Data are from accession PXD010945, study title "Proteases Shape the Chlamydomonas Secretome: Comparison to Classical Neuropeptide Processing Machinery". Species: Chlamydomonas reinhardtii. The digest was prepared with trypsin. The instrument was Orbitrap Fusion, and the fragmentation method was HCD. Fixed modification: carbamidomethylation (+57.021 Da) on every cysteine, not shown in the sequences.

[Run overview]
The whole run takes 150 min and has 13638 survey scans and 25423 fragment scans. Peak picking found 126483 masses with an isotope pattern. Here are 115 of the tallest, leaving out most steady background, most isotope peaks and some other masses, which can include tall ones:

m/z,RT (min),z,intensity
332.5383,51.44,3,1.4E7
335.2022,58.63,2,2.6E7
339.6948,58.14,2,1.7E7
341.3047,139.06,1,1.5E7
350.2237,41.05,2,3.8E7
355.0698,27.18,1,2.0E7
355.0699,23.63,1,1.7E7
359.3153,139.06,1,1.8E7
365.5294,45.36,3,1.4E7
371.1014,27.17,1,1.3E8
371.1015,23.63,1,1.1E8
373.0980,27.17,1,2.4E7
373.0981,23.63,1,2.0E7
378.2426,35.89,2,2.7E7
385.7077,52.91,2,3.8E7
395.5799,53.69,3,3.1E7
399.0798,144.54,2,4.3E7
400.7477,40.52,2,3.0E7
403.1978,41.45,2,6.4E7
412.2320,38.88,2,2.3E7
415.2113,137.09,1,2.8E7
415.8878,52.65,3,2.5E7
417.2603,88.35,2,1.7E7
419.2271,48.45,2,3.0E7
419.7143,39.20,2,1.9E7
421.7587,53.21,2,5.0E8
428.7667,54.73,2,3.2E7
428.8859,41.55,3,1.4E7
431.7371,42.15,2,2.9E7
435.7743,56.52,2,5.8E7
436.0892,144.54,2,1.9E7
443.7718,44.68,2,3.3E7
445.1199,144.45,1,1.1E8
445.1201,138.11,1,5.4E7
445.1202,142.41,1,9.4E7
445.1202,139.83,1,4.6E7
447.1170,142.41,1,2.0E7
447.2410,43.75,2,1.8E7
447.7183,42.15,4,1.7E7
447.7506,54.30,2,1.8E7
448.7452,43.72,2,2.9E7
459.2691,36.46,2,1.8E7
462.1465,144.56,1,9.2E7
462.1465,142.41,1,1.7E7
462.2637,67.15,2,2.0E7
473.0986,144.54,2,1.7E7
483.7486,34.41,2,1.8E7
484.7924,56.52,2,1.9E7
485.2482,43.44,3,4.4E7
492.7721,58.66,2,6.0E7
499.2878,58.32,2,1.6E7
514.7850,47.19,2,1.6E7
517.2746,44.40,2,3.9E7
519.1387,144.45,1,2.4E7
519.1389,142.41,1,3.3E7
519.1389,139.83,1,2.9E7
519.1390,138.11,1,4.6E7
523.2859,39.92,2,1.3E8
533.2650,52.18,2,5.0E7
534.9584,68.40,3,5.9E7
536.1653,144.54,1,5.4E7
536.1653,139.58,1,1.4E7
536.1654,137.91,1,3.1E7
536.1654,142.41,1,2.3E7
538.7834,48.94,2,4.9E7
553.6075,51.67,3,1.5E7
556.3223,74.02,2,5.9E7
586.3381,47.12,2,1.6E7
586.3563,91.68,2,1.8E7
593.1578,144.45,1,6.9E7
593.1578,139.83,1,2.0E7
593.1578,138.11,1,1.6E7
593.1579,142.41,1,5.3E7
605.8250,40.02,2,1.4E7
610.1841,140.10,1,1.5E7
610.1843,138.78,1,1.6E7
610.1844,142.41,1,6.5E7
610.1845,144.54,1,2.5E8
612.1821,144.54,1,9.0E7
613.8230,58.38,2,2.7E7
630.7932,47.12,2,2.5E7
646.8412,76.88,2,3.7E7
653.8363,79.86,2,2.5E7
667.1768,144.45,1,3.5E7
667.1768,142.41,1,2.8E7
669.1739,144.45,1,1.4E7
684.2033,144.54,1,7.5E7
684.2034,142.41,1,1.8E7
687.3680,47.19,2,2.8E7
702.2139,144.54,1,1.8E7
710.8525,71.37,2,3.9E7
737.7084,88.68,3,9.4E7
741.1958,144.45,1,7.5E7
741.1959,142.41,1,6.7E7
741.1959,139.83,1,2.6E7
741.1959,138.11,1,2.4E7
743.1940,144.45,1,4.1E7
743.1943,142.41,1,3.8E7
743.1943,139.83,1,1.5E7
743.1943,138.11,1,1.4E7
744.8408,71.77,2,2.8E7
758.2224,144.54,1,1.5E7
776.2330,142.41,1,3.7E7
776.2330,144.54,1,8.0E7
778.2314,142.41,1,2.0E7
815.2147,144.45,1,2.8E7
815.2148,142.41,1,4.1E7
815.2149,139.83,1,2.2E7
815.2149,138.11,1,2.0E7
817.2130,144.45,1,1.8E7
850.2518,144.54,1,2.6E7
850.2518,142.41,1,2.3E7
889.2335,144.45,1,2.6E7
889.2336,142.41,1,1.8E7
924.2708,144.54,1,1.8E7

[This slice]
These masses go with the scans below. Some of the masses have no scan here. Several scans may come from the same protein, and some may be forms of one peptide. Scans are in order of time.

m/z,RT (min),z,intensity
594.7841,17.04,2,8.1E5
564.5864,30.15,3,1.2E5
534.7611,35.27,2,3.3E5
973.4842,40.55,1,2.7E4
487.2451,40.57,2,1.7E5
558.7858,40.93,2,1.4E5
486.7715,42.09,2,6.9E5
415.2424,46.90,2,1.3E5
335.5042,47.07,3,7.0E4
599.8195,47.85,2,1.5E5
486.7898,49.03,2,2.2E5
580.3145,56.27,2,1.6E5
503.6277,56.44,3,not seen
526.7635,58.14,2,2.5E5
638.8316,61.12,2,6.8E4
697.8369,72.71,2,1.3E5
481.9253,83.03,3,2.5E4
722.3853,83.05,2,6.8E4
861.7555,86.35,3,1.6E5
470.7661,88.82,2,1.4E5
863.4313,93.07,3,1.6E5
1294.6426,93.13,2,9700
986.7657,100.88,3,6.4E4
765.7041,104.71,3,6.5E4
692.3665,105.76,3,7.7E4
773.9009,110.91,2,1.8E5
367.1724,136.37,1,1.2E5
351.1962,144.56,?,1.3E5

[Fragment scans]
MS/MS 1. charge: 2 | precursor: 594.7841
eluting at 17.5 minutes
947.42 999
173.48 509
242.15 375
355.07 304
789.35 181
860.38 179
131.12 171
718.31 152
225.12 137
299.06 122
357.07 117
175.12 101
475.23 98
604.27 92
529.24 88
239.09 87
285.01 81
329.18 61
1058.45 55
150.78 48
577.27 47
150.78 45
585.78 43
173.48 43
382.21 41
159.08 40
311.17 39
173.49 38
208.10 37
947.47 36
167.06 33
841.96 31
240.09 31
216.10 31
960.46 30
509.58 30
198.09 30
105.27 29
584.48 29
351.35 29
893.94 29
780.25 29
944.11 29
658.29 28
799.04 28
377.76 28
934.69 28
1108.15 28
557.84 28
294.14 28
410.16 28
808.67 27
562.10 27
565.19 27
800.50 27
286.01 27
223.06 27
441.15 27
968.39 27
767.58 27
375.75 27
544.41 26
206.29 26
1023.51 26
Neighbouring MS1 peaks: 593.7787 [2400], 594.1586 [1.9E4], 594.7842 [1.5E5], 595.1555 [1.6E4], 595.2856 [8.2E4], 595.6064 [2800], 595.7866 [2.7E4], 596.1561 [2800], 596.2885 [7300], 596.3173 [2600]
Fragment ions:
- 175.12: y1
- 475.23: y4
- 604.27: y5
- 718.31: y6
- 789.35: y7
- 860.38: y8
- 947.42: y9
- 242.15: b2
- 329.18: b3
- 1058.45: y10-17
- 529.24: y10-18^2+
- 225.12: b2-17
- 311.17: b3-18
- 382.21: b4-18
- 585.78: precursor-18^2+
- 159.08: internal SA
- 198.09: internal QS-18
- 216.10: internal QS
Call: LQSAANEANDR
How sure: 99%
Runners-up: none close
Protein: GrpE protein homolog (CGE1, Q945T2)

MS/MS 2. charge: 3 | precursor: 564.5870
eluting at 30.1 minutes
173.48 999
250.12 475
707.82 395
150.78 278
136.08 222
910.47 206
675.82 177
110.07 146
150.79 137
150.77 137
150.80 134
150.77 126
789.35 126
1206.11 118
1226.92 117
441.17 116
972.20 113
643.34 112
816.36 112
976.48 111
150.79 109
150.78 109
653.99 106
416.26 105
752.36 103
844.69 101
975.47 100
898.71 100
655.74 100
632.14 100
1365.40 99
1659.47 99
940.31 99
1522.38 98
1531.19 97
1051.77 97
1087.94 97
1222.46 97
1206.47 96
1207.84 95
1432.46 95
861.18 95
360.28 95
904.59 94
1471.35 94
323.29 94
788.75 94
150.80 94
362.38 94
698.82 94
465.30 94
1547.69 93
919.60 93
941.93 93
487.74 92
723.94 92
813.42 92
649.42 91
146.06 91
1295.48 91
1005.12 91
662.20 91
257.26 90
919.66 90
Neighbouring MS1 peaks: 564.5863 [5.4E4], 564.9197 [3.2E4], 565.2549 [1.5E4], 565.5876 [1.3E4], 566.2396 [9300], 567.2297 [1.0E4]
Fragment ions:
- 416.26: y4
- 487.74: y10^2+
- 707.82: y14^2+
- 789.35: y15^2+
- 813.42: y9-64
- 910.47: y10-64
- 675.82: y14-64^2+
- 698.82: y14-18^2+
- 250.12: a2
- 110.07: imm(H)
- 136.08: imm(Y)
Call: NYSSEHPGEGAM(ox)AAVR
How sure: 90%
Runners-up: none close
Protein: Uncharacterized protein (CHLRE_02g095146v5, A8JEG6)

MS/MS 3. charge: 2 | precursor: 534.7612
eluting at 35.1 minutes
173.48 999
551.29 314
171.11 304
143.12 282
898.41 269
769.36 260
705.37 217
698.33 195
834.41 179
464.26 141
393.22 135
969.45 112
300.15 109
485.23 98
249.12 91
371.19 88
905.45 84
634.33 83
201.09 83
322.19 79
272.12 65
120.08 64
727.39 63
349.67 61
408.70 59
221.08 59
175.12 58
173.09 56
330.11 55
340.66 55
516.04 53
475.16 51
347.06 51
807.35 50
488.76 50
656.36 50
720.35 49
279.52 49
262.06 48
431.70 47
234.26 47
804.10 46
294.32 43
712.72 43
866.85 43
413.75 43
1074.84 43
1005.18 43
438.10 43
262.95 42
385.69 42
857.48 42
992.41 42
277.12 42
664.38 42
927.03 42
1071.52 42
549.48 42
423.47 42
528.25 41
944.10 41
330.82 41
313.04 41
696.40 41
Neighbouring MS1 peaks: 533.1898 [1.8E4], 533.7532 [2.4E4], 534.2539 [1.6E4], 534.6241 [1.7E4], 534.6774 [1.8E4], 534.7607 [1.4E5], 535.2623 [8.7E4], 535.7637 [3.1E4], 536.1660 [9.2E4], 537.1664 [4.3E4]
Fragment ions:
- 175.12: y1
- 322.19: y2
- 393.22: y3
- 464.26: y4
- 551.29: y5
- 698.33: y6
- 349.67: y6^2+
- 769.36: y7
- 898.41: y8
- 969.45: y9
- 485.23: y9^2+
- 171.11: b2
- 300.15: b3
- 371.19: b4
- 634.33: y6-64
- 340.66: y6-18^2+
- 705.37: y7-64
- 834.41: y8-64
- 905.45: y9-64
- 143.12: a2
- 173.09: internal AE-28
- 201.09: internal AE
- 272.12: internal AEA
- 120.08: imm(F)
Call: VAEAM(ox)SAAFR
How sure: 99%
Runners-up: none close
Protein: Homoserine kinase (CHLRE_02g082250v5, A8I826)

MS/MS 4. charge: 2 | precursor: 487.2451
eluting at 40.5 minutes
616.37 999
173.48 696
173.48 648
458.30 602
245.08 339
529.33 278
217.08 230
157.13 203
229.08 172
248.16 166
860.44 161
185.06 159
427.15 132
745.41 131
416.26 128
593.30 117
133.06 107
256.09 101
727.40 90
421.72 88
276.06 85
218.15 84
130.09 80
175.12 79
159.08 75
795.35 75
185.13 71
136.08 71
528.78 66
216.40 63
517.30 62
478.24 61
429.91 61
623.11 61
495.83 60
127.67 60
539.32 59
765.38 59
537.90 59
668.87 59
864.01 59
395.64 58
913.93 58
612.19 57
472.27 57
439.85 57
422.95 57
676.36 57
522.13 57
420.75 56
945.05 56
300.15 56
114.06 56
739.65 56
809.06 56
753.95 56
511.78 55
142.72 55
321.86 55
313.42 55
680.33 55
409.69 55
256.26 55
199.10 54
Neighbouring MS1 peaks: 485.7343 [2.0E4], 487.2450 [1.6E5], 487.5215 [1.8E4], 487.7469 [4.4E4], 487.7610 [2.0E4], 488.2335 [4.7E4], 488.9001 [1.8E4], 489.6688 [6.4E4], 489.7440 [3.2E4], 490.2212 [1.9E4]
Fragment ions:
- 248.16: y2
- 458.30: y4
- 529.33: y5
- 616.37: y6
- 745.41: y7
- 860.44: y8
- 114.06: b1
- 229.08: b2
- 130.09: y1-17
- 727.40: y7-18
- 421.72: y8-18^2+
- 427.15: b4-18
- 478.24: precursor-18^2+
Call: (ac)-ADESAPLTK
How sure: 99%
Runners-up: none close
Protein: Uncharacterized protein (CHLRE_02g095146v5, A8JEG6)

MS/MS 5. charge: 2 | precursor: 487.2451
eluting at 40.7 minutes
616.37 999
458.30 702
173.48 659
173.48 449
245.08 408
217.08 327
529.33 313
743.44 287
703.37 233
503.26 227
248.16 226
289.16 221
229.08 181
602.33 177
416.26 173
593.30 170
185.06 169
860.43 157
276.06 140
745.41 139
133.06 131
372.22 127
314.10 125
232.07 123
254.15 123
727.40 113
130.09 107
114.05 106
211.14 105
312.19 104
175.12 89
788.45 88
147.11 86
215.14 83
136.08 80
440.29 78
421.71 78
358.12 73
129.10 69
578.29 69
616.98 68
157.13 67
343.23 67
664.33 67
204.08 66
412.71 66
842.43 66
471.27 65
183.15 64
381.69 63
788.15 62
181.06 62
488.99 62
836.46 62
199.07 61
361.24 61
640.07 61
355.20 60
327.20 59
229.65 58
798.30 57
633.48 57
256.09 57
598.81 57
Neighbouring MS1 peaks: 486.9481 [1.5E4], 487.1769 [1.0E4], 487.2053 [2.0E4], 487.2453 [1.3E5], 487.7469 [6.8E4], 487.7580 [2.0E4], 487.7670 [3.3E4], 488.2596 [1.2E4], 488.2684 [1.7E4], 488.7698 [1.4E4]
The same precursor as scan 4 and at about the same time. The peaks in common include scan 4's b1, b2, y2, y4, y5, y6, y7 and y8.
Fragment ions:
- 147.11: y1
- 248.16: y2
- 361.24: y3
- 458.30: y4
- 229.65: y4^2+
- 529.33: y5
- 616.37: y6
- 745.41: y7
- 860.43: y8
- 114.05: b1
- 229.08: b2
- 358.12: b3
- 129.10: y1-18
- 130.09: y1-17
- 343.23: y3-18
- 440.29: y4-18
- 727.40: y7-18
- 842.43: y8-18
- 421.71: y8-18^2+
- 312.19: internal PLT
Call: (ac)-ADESAPLTK
How sure: 99%
Runners-up: none close
Protein: Uncharacterized protein (CHLRE_02g095146v5, A8JEG6)

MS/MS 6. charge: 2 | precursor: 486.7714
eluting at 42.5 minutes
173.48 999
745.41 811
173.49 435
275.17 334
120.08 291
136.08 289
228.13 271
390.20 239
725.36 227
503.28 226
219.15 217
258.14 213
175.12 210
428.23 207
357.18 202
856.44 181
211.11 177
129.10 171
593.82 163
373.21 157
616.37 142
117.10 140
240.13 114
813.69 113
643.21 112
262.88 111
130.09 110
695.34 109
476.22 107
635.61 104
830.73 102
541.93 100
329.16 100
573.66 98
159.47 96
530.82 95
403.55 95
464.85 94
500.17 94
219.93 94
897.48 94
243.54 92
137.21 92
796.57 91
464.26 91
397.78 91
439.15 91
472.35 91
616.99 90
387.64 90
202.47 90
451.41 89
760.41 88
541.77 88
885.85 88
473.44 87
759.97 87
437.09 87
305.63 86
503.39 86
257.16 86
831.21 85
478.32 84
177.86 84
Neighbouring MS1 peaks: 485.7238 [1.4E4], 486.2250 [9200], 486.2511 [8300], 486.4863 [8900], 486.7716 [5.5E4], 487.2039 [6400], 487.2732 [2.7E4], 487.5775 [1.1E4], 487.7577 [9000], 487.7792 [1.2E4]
Fragment ions:
- 275.17: y2
- 390.20: y3
- 503.28: y4
- 616.37: y5
- 745.41: y6
- 373.21: y6^2+
- 228.13: b2
- 357.18: b3
- 129.10: y1-18
- 130.09: y1-17
- 257.16: y2-18
- 258.14: y2-17
- 856.44: y7-17
- 428.23: y7-18^2+
- 211.11: b2-17
Call: VQELLDQK
How sure: 99%
Runners-up: none close
Protein: Glycerol-3-phosphate acyltransferase, chloroplastic (CHLRE_02g143000v5, A0A2K3E3Z9)

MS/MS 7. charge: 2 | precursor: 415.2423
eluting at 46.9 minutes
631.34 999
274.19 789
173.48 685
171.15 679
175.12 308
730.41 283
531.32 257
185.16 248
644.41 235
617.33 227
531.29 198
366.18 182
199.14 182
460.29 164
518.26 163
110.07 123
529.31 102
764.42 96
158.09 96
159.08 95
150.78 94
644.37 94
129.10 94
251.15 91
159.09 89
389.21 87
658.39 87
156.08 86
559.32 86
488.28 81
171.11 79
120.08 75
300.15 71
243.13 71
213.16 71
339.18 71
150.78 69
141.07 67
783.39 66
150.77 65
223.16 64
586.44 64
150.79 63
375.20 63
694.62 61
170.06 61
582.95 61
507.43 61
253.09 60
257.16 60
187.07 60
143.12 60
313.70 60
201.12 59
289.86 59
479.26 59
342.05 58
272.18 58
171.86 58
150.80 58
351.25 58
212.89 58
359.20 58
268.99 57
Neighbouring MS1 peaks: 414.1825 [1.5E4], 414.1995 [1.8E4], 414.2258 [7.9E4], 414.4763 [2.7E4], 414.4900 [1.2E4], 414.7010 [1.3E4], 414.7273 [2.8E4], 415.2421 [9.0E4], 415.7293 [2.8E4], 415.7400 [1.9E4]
Fragment ions:
- 175.12: y1
- 274.19: y2
- 389.21: y3
- 518.26: y4
- 631.34: y5
- 730.41: y6
- 199.14: b2
- 158.09: y1-17
- 257.16: y2-17
- 171.15: a2
Call: VVLEDVR
How sure: 99%
Runners-up: none close
Protein: UVR domain-containing protein (CHLRE_08g375950v5, A0A2K3DHP6)

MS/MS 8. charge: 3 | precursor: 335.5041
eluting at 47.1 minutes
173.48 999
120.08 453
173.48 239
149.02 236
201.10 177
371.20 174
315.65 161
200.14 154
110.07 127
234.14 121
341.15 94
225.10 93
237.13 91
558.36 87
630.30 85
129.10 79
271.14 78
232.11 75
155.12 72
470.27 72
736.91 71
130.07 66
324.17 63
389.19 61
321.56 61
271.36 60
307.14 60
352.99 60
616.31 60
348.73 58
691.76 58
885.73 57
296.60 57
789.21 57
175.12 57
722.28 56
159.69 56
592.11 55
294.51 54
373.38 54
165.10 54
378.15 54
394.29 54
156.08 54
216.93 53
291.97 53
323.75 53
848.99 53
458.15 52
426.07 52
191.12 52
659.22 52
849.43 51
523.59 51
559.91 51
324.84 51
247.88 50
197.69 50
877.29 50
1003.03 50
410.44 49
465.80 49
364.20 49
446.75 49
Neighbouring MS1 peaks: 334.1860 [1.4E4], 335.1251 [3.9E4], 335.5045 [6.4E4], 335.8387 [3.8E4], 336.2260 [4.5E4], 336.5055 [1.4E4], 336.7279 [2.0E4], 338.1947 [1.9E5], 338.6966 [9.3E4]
Fragment ions:
- 234.14: y2
- 371.20: y3
- 470.27: y4
- 630.30: y5
- 315.65: y5^2+
- 389.19: y6^2+
- 129.10: y1-18
- 307.14: y5-17^2+
- 200.14: a2
- 324.17: internal VHS
- 110.07: imm(H)
- 120.08: imm(F)
Call: NLFCVHSK
How sure: 99%
Runners-up: none close
Protein: Glycerol-3-phosphate acyltransferase, chloroplastic (CHLRE_02g143000v5, A0A2K3E3Z9)

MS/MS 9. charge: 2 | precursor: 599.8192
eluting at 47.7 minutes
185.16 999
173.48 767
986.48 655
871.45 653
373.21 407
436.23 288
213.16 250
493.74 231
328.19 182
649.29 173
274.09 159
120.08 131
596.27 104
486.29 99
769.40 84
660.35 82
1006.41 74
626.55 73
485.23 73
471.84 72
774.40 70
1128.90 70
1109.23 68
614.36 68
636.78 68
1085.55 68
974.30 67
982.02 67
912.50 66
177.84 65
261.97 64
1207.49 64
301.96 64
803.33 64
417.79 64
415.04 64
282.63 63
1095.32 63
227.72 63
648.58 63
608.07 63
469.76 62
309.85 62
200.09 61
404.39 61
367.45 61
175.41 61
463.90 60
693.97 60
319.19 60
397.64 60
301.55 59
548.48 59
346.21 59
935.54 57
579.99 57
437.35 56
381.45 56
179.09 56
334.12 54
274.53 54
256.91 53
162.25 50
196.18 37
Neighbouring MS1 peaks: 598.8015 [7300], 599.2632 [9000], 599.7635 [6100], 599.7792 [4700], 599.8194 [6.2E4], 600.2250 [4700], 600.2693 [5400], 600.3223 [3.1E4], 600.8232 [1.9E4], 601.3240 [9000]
Fragment ions:
- 373.21: y3
- 486.29: y4
- 660.35: y6
- 774.40: y7
- 871.45: y8
- 436.23: y8^2+
- 986.48: y9
- 493.74: y9^2+
- 1085.55: y10
- 213.16: b2
- 328.19: b3
- 485.23: y9-17^2+
- 185.16: a2
Call: LVDPNSSLPEK
How sure: 99%
Runners-up: none close
Protein: Deoxyhypusine hydroxylase (CHLRE_10g435550v5, A8IGJ8)

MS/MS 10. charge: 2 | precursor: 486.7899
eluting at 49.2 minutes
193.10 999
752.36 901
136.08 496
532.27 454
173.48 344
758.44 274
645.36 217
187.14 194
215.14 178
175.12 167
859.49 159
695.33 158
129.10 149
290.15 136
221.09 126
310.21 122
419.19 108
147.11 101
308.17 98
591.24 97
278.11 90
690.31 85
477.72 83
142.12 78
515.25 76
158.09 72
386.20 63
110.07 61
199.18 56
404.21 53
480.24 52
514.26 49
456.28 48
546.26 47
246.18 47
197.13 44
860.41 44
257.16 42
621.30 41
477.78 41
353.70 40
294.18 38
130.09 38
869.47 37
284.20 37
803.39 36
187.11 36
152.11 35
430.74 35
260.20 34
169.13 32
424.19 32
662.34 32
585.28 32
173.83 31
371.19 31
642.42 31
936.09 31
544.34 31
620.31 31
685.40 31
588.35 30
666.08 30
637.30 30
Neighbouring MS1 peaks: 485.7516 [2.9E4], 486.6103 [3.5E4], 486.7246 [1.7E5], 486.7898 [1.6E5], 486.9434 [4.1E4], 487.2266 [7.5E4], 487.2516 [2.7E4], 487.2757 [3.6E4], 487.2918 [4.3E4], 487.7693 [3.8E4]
Fragment ions:
- 147.11: y1
- 404.21: y3
- 532.27: y4
- 645.36: y5
- 758.44: y6
- 859.49: y7
- 215.14: b2
- 129.10: y1-18
- 130.09: y1-17
- 257.16: y2-18
- 386.20: y3-18
- 514.26: y4-18
- 515.25: y4-17
- 197.13: b2-18
- 310.21: b3-18
- 187.14: a2
- 477.78: precursor-18^2+
- 371.19: internal IQE
- 456.28: internal TIIQ
Call: LTIIQEQK
How sure: 99%
Runners-up: none close
Protein: 40S ribosomal protein S4 (CHLRE_06g308250v5, A8IMP6)
Likely co-fragmented peptide: GYGYLEDR, 2+, precursor 486.72. Ions: y1 175.12, b2 221.09, b3 278.11, y2 290.15, y3 419.19, y5 695.33, y6 752.36

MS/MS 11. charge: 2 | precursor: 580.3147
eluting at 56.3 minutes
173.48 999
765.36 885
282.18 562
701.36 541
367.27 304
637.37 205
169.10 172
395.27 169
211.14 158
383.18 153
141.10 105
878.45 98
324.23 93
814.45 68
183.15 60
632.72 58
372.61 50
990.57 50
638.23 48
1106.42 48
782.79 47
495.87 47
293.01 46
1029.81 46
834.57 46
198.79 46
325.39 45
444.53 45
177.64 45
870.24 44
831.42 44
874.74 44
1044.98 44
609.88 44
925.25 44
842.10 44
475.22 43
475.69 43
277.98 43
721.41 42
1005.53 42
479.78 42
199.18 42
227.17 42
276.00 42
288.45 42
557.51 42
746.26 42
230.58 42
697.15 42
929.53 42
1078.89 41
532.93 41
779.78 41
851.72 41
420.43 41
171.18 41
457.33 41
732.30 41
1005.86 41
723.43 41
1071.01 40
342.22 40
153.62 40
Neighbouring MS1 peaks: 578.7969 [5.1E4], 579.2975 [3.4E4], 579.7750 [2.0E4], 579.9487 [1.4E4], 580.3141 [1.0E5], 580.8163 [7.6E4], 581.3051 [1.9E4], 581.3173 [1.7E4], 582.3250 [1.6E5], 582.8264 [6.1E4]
Fragment ions:
- 765.36: y7
- 383.18: y7^2+
- 878.45: y8
- 169.10: b2
- 282.18: b3
- 395.27: b4
- 701.36: y7-64
- 814.45: y8-64
- 141.10: a2
- 367.27: a4
- 324.23: internal PLI
Call: APLIPGM(ox)M(ox)AVK
How sure: 90%
Runners-up: none close
Protein: Homoserine kinase (CHLRE_02g082250v5, A8I826)

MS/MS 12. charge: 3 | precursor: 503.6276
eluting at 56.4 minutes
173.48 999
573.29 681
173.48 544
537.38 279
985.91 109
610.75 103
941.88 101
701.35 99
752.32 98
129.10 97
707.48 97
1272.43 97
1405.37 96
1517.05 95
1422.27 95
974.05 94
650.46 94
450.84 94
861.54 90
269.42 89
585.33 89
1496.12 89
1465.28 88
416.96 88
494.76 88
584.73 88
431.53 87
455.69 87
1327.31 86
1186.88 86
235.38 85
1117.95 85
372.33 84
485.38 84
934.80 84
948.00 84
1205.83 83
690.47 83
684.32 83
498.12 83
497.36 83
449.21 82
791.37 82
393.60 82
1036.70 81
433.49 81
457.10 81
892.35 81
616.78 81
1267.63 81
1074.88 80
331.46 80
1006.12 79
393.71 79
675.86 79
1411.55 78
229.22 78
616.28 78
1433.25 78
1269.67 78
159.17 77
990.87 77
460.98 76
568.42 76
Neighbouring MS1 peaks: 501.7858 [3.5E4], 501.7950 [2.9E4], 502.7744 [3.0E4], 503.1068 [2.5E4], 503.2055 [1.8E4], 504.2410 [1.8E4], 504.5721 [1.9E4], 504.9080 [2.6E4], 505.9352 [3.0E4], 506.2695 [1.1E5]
Fragment ions:
- 573.29: y5
- 701.35: y6
- 537.38: b5
- 650.46: b6
- 707.48: b7
- 129.10: y1-18
- 684.32: y6-17
Call: KPVVLLGTQPEAEK
How sure: 90%
Runners-up: none close
Protein: Molybdenum cofactor carrier protein (MCP, Q8RV61)

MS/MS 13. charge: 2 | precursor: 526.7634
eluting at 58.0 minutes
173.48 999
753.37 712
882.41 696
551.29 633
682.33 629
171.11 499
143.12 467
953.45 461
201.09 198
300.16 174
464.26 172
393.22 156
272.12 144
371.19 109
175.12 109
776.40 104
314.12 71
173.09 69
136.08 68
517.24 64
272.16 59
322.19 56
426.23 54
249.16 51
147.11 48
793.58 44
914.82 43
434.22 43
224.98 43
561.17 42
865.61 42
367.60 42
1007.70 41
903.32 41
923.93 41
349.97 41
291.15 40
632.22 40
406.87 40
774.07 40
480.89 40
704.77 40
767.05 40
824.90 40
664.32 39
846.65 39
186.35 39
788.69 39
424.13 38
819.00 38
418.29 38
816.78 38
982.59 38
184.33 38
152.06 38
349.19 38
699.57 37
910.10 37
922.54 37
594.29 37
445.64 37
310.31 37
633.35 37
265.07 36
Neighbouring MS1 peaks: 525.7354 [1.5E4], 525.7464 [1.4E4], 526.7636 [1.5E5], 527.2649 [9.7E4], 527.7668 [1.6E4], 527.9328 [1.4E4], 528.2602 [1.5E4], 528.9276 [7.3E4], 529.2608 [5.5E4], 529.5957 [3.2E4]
Against scan 3, the neutral mass is about 16.00 Da lighter. Shared peaks include that scan's b2, b3, b4, y1, y2, y3, y4 and y5. Shifted by that mass: that scan's y6 to 682.33, y7 to 753.37, y8 to 882.41, y9 to 953.45.
Fragment ions:
- 175.12: y1
- 322.19: y2
- 393.22: y3
- 464.26: y4
- 551.29: y5
- 682.33: y6
- 753.37: y7
- 882.41: y8
- 953.45: y9
- 171.11: b2
- 300.16: b3
- 371.19: b4
- 664.32: y6-18
- 143.12: a2
- 272.16: a3
- 173.09: internal AE-28
- 201.09: internal AE
- 272.12: internal AEA
Call: VAEAMSAAFR
How sure: 99%
Runners-up: none close
Protein: Homoserine kinase (CHLRE_02g082250v5, A8I826)

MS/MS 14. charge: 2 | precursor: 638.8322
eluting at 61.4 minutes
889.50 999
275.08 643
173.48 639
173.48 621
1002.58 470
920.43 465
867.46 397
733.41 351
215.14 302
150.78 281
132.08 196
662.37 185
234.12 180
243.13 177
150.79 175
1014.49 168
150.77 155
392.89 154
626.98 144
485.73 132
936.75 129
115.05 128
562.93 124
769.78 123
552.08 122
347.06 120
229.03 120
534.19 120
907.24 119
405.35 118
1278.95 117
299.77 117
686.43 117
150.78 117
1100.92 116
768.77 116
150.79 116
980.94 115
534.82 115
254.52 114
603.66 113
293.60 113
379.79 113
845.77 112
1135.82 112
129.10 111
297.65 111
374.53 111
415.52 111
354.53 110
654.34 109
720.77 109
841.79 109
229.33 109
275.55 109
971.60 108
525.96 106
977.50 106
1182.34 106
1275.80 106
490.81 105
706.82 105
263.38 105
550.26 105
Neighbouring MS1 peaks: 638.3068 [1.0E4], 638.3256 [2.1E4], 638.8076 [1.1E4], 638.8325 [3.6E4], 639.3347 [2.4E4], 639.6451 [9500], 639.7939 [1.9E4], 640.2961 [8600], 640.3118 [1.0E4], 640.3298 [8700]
Fragment ions:
- 662.37: y6
- 733.41: y7
- 889.50: y9
- 1002.58: y10
- 275.08: b2
- 129.10: y1-18
Call: NCIGVAATETLK
How sure: 90%
Runners-up: none close
Protein: Homoserine kinase (CHLRE_02g082250v5, A8I826)

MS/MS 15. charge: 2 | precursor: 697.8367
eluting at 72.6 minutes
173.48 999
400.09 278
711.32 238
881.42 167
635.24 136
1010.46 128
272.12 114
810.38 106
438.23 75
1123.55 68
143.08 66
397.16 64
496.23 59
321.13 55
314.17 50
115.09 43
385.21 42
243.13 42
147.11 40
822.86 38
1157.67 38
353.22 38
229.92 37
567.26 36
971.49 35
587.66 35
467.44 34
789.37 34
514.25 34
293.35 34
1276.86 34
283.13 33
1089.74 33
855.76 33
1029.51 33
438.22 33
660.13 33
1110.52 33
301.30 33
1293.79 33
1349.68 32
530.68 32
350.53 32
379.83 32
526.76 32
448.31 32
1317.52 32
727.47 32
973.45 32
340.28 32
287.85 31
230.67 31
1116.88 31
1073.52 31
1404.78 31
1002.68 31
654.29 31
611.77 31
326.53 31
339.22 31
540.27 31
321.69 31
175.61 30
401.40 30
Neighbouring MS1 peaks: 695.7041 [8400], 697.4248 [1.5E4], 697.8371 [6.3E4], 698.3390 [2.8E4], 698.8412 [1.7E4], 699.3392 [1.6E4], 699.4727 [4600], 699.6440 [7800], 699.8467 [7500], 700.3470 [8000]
Fragment ions:
- 147.11: y1
- 654.29: y5
- 1010.46: y8
- 1123.55: y9
- 143.08: b2
- 272.12: b3
- 385.21: b4
- 115.09: a2
Call: AAELVEQTMM(ox)QK
How sure: 45%
Runners-up: AAELVEQTM(ox)MQK (confidence 30%); AAELEVQTMM(ox)QK (confidence 10%)
Protein: Uncharacterized protein (CHLRE_12g485350v5, A0A2K3D1R6), if the peptide is right

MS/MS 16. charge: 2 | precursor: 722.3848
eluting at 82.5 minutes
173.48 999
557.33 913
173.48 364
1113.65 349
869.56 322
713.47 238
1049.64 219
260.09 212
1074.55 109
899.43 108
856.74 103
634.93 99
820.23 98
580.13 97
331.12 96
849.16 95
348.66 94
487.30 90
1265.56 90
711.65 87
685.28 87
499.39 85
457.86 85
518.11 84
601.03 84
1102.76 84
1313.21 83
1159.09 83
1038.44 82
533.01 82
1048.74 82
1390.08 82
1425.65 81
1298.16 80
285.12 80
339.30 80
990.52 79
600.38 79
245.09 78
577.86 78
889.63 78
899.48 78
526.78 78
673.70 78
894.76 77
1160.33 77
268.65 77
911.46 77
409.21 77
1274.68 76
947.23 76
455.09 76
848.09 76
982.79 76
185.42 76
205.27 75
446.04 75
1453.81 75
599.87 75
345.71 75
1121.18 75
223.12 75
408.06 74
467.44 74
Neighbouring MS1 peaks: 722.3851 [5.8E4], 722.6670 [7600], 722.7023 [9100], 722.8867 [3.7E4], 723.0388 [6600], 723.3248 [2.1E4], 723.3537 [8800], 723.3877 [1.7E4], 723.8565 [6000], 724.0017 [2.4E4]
Fragment ions:
- 487.30: y5
- 600.38: y6
- 713.47: y7
- 869.56: y9
- 1113.65: y11
- 557.33: y11^2+
- 260.09: b3
- 331.12: b4
- 1049.64: y11-64
Call: SDGAPM(ox)GVLLAAAVR
How sure: 90%
Runners-up: none close
Protein: MI domain-containing protein (CHLRE_17g696250v5, A0A2K3CNL9)

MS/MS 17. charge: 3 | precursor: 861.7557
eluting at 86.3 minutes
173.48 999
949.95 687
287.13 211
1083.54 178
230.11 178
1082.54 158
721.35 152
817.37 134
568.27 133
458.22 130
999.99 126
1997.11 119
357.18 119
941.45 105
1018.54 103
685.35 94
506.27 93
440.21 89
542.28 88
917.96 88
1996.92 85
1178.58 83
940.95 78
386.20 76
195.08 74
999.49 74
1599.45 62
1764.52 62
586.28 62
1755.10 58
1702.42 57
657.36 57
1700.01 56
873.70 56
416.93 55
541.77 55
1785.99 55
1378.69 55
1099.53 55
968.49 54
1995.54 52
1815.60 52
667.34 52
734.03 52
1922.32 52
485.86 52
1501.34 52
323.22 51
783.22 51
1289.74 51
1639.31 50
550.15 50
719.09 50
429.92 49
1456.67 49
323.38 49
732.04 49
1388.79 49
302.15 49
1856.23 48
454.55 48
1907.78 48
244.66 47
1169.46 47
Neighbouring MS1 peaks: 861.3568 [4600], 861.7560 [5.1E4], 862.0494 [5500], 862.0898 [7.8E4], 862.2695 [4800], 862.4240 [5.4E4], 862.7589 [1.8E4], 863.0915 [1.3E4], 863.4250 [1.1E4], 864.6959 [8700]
Fragment ions:
- 506.27: y4
- 1082.54: y9
- 541.77: y9^2+
- 721.35: y12^2+
- 949.95: y17^2+
- 999.49: y18^2+
- 1099.53: y20^2+
- 230.11: b2
- 287.13: b3
- 386.20: b4
- 586.28: b6
- 685.35: b7
- 302.15: y5-18^2+
- 1018.54: y9-64
- 917.96: y17-64^2+
- 940.95: y17-18^2+
- 568.27: b6-18
- 667.34: b7-18
- 657.36: a7
- 357.18: internal GVEA
- 440.21: internal DPNI
- 458.22: internal PTTGT
- 941.45: y17-18^2+ 13C
- 999.99: y18^2+ 13C
- 1083.54: y9 13C
Call: TQGVEAVPTTGTPFDPNIHDAIM(ox)R
How sure: 90%
Runners-up: none close
Protein: GrpE protein homolog (CGE1, Q945T2)

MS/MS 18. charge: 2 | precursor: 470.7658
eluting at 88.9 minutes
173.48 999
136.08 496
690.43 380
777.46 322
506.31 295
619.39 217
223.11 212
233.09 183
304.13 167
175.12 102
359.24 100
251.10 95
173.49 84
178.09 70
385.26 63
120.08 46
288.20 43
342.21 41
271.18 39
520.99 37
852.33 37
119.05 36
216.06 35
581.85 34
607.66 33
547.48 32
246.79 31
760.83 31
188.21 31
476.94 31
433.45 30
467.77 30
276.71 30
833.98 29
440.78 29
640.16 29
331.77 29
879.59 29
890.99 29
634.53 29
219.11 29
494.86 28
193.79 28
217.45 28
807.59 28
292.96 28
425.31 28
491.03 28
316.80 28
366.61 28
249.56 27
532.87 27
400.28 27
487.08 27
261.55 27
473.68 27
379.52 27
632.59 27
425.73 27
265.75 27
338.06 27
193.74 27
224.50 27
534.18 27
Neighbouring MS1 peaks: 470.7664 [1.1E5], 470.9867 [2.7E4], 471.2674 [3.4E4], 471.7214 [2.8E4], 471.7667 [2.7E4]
Fragment ions:
- 175.12: y1
- 288.20: y2
- 359.24: y3
- 506.31: y4
- 619.39: y5
- 690.43: y6
- 777.46: y7
- 251.10: b2
- 271.18: y2-17
- 342.21: y3-17
- 233.09: b2-18
- 304.13: b3-18
- 223.11: a2
- 219.11: internal FA
- 120.08: imm(F)
- 136.08: imm(Y)
Call: YSALFALR
How sure: 99%
Runners-up: none close
Protein: Deoxyhypusine hydroxylase (CHLRE_10g435550v5, A8IGJ8)

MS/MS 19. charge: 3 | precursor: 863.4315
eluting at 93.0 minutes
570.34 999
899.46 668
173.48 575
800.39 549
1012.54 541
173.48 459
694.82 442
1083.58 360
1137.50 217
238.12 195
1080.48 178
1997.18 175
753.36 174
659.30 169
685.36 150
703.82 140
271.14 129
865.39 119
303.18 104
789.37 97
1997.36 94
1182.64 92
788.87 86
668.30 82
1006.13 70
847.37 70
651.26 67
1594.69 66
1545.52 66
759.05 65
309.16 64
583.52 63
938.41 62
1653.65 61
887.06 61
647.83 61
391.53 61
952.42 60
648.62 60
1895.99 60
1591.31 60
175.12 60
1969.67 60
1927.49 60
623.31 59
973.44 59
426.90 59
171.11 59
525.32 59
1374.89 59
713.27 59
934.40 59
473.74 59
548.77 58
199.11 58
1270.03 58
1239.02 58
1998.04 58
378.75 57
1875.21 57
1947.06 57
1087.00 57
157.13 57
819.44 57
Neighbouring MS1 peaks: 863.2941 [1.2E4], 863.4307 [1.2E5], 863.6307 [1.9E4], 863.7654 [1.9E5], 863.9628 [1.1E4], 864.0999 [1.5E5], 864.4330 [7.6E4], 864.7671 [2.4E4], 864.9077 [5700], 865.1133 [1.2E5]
Fragment ions:
- 175.12: y1
- 303.18: y3
- 570.34: y6
- 685.36: y7
- 800.39: y8
- 899.46: y9
- 1012.54: y10
- 1083.58: y11
- 1182.64: y12
- 271.14: b4
- 651.26: b7
- 865.39: b9
- 952.42: b10
- 1080.48: b12
- 1137.50: b13
- 847.37: b9-18
- 171.11: internal AV
- 199.11: internal PT
Call: AAGAYGCTISGAGPTAVAIVDDPAVGAR
How sure: 99%
Runners-up: none close
Protein: Homoserine kinase (CHLRE_02g082250v5, A8I826)

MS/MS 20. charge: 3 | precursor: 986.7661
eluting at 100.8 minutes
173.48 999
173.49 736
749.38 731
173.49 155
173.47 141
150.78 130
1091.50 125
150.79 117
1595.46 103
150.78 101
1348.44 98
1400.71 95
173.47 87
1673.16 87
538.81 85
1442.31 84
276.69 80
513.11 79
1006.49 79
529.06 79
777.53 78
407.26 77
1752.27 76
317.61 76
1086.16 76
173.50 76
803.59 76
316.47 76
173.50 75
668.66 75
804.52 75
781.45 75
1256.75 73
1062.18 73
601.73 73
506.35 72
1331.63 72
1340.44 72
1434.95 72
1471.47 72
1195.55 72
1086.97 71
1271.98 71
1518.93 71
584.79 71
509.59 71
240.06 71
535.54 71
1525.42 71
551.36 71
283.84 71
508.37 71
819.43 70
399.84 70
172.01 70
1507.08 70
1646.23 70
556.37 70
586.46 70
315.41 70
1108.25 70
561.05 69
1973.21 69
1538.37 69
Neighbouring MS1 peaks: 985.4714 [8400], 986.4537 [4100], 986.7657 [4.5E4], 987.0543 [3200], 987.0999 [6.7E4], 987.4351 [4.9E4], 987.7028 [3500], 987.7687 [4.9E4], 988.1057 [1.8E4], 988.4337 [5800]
Fragment ions:
- 1091.50: y10
- 1400.71: y13
- 749.38: y14^2+
- 1348.44: b15
Call: GSGGGDDDEEAGGEDLPPLVECDAAADIVK
How sure: 60%
Runners-up: none close
Protein: MI domain-containing protein (CHLRE_17g696250v5, A0A2K3CNL9), if the peptide is right

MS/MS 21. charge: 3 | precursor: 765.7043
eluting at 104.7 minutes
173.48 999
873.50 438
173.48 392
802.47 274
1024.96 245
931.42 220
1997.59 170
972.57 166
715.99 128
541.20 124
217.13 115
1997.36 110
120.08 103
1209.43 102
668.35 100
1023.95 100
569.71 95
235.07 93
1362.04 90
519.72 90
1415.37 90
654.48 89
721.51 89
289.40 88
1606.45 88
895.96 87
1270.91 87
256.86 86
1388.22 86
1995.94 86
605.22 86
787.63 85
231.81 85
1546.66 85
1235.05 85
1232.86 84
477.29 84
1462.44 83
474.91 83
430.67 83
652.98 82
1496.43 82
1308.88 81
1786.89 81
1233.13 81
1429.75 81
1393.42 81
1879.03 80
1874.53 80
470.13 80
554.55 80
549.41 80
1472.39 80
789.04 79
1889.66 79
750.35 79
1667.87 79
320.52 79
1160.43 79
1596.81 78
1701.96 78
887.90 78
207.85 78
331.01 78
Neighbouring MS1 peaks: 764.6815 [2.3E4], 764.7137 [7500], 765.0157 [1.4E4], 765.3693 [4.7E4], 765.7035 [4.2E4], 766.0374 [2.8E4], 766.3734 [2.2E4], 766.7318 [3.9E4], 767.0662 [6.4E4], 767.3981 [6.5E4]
Fragment ions:
- 802.47: y8
- 873.50: y9
- 972.57: y10
- 235.07: b2
- 1209.43: b11
Call: SM(ox)INNCCQGGALVAGILTGDVK at M+1
How sure: 60%
Runners-up: none close
Protein: Homoserine kinase (CHLRE_02g082250v5, A8I826), if the peptide is right

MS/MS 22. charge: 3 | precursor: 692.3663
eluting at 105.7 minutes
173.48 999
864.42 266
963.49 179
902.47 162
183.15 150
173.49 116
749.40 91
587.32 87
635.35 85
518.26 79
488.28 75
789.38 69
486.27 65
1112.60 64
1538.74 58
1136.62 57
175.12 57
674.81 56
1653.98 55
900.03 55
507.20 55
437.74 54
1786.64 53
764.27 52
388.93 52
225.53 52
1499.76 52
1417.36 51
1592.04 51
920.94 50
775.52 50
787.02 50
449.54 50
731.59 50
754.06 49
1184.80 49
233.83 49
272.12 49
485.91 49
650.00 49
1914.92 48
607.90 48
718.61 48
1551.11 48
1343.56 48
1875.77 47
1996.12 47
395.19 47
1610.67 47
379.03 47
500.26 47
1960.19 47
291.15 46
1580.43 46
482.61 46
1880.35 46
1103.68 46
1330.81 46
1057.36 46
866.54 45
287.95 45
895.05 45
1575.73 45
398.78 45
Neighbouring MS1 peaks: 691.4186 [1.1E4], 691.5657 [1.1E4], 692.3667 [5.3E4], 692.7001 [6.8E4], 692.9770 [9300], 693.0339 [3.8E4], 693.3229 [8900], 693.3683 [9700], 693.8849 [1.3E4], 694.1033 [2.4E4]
Fragment ions:
- 175.12: y1
- 488.28: y4
- 635.35: y5
- 749.40: y6
- 864.42: y7
- 963.49: y8
- 587.32: y10^2+
- 272.12: b3
- 789.38: b7
- 395.19: b7^2+
- 902.47: b8
- 500.26: b9^2+
- 1112.60: b10
- 518.26: internal IKEM(ox)
Call: GDVIKEM(ox)LPIVDNFELAR
How sure: 99%
Runners-up: none close
Protein: GrpE protein homolog (CGE1, Q945T2)

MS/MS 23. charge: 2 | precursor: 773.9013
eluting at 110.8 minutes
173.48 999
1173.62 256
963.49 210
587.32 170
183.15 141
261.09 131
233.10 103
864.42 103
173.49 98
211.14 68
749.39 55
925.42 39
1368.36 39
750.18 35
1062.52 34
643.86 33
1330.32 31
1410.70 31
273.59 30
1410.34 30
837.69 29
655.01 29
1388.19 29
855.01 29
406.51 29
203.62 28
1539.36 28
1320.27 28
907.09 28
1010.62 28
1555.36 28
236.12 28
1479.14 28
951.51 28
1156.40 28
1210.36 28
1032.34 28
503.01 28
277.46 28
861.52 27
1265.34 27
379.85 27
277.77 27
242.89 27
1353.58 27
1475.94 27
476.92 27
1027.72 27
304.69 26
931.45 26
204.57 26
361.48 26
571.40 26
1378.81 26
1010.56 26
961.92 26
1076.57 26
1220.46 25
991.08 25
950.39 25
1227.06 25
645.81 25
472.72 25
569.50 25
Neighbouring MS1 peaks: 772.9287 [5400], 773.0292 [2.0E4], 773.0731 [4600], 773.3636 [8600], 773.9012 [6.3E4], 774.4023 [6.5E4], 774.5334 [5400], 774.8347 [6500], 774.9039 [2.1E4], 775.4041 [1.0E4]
Relative to scan 22, the neutral mass is about 528.29 Da lighter. Recurring here: scan 22's y6, y7, y8 and y10^2+. Moved by the same mass: scan 22's b7 to 261.09 (b2 here).
Fragment ions:
- 749.39: y6
- 864.42: y7
- 963.49: y8
- 1076.57: y9
- 1173.62: y10
- 587.32: y10^2+
- 643.86: y11^2+
- 261.09: b2
- 233.10: a2
Call: EMLPIVDNFELAR
How sure: 99%
Runners-up: none close
Protein: GrpE protein homolog (CGE1, Q945T2)

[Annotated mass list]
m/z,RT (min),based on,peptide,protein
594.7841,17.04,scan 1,LQSAANEANDR,CGE1
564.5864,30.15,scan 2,NYSSEHPGEGAM(ox)AAVR,Uncharacterized protein (A8JEG6)
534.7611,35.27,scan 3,VAEAM(ox)SAAFR,Homoserine kinase (A8I826)
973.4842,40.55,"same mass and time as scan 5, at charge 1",(ac)-ADESAPLTK,Uncharacterized protein (A8JEG6)
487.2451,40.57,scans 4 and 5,(ac)-ADESAPLTK,Uncharacterized protein (A8JEG6)
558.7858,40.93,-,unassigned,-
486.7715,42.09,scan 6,VQELLDQK,"Glycerol-3-phosphate acyltransferase, chloroplastic (A0A2K3E3Z9)"
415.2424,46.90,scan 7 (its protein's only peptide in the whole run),VVLEDVR,UVR domain-containing protein (A0A2K3DHP6) (rests on one peptide)
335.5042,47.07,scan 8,NLFCVHSK,"Glycerol-3-phosphate acyltransferase, chloroplastic (A0A2K3E3Z9)"
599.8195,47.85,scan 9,LVDPNSSLPEK,Deoxyhypusine hydroxylase (A8IGJ8)
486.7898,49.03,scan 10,LTIIQEQK,40S ribosomal protein S4 (A8IMP6)
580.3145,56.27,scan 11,APLIPGM(ox)M(ox)AVK,Homoserine kinase (A8I826)
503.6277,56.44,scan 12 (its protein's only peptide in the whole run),KPVVLLGTQPEAEK,MCP (rests on one peptide)
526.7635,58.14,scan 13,VAEAMSAAFR,Homoserine kinase (A8I826)
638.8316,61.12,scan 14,NCIGVAATETLK,Homoserine kinase (A8I826)
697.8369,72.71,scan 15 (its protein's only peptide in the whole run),AAELVEQTMM(ox)QK (only a guess),"Uncharacterized protein (A0A2K3D1R6), if the peptide is right (rests on one peptide)"
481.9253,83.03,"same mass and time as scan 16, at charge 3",SDGAPM(ox)GVLLAAAVR,MI domain-containing protein (A0A2K3CNL9)
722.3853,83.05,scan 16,SDGAPM(ox)GVLLAAAVR,MI domain-containing protein (A0A2K3CNL9)
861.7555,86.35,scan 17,TQGVEAVPTTGTPFDPNIHDAIM(ox)R,CGE1
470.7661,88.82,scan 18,YSALFALR,Deoxyhypusine hydroxylase (A8IGJ8)
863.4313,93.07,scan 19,AAGAYGCTISGAGPTAVAIVDDPAVGAR,Homoserine kinase (A8I826)
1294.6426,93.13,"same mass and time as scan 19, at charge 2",AAGAYGCTISGAGPTAVAIVDDPAVGAR,Homoserine kinase (A8I826)
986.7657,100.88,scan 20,GSGGGDDDEEAGGEDLPPLVECDAAADIVK (uncertain),"MI domain-containing protein (A0A2K3CNL9), if the peptide is right"
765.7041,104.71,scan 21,SM(ox)INNCCQGGALVAGILTGDVK at M+1 (uncertain),"Homoserine kinase (A8I826), if the peptide is right"
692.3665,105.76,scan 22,GDVIKEM(ox)LPIVDNFELAR,CGE1
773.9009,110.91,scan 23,EMLPIVDNFELAR,CGE1
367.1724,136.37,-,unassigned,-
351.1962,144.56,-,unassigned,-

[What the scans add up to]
- Scans 1, 17, 22 and 23: 4 peptides of GrpE protein homolog (CGE1, Q945T2). These scans cover residues 90-100, 142-159 and 189-212 of its 258 residues.
- Scans 2, 4 and 5: 2 peptides of Uncharacterized protein (CHLRE_02g095146v5, A8JEG6). These scans cover residues 2-10 and 150-165 of its 285 residues.
- Scans 3, 11, 13, 14 and 19: 4 peptides of Homoserine kinase (CHLRE_02g082250v5, A8I826). These scans cover residues 104-115, 283-293 and 298-335 of its 358 residues. Scan 21 may belong here too.
- Scans 6 and 8: 2 peptides of Glycerol-3-phosphate acyltransferase, chloroplastic (CHLRE_02g143000v5, A0A2K3E3Z9). These scans cover residues 165-172 and 227-234 of its 410 residues.
- Scans 9 and 18: 2 peptides of Deoxyhypusine hydroxylase (CHLRE_10g435550v5, A8IGJ8). These scans cover residues 21-31 and 185-192 of its 319 residues.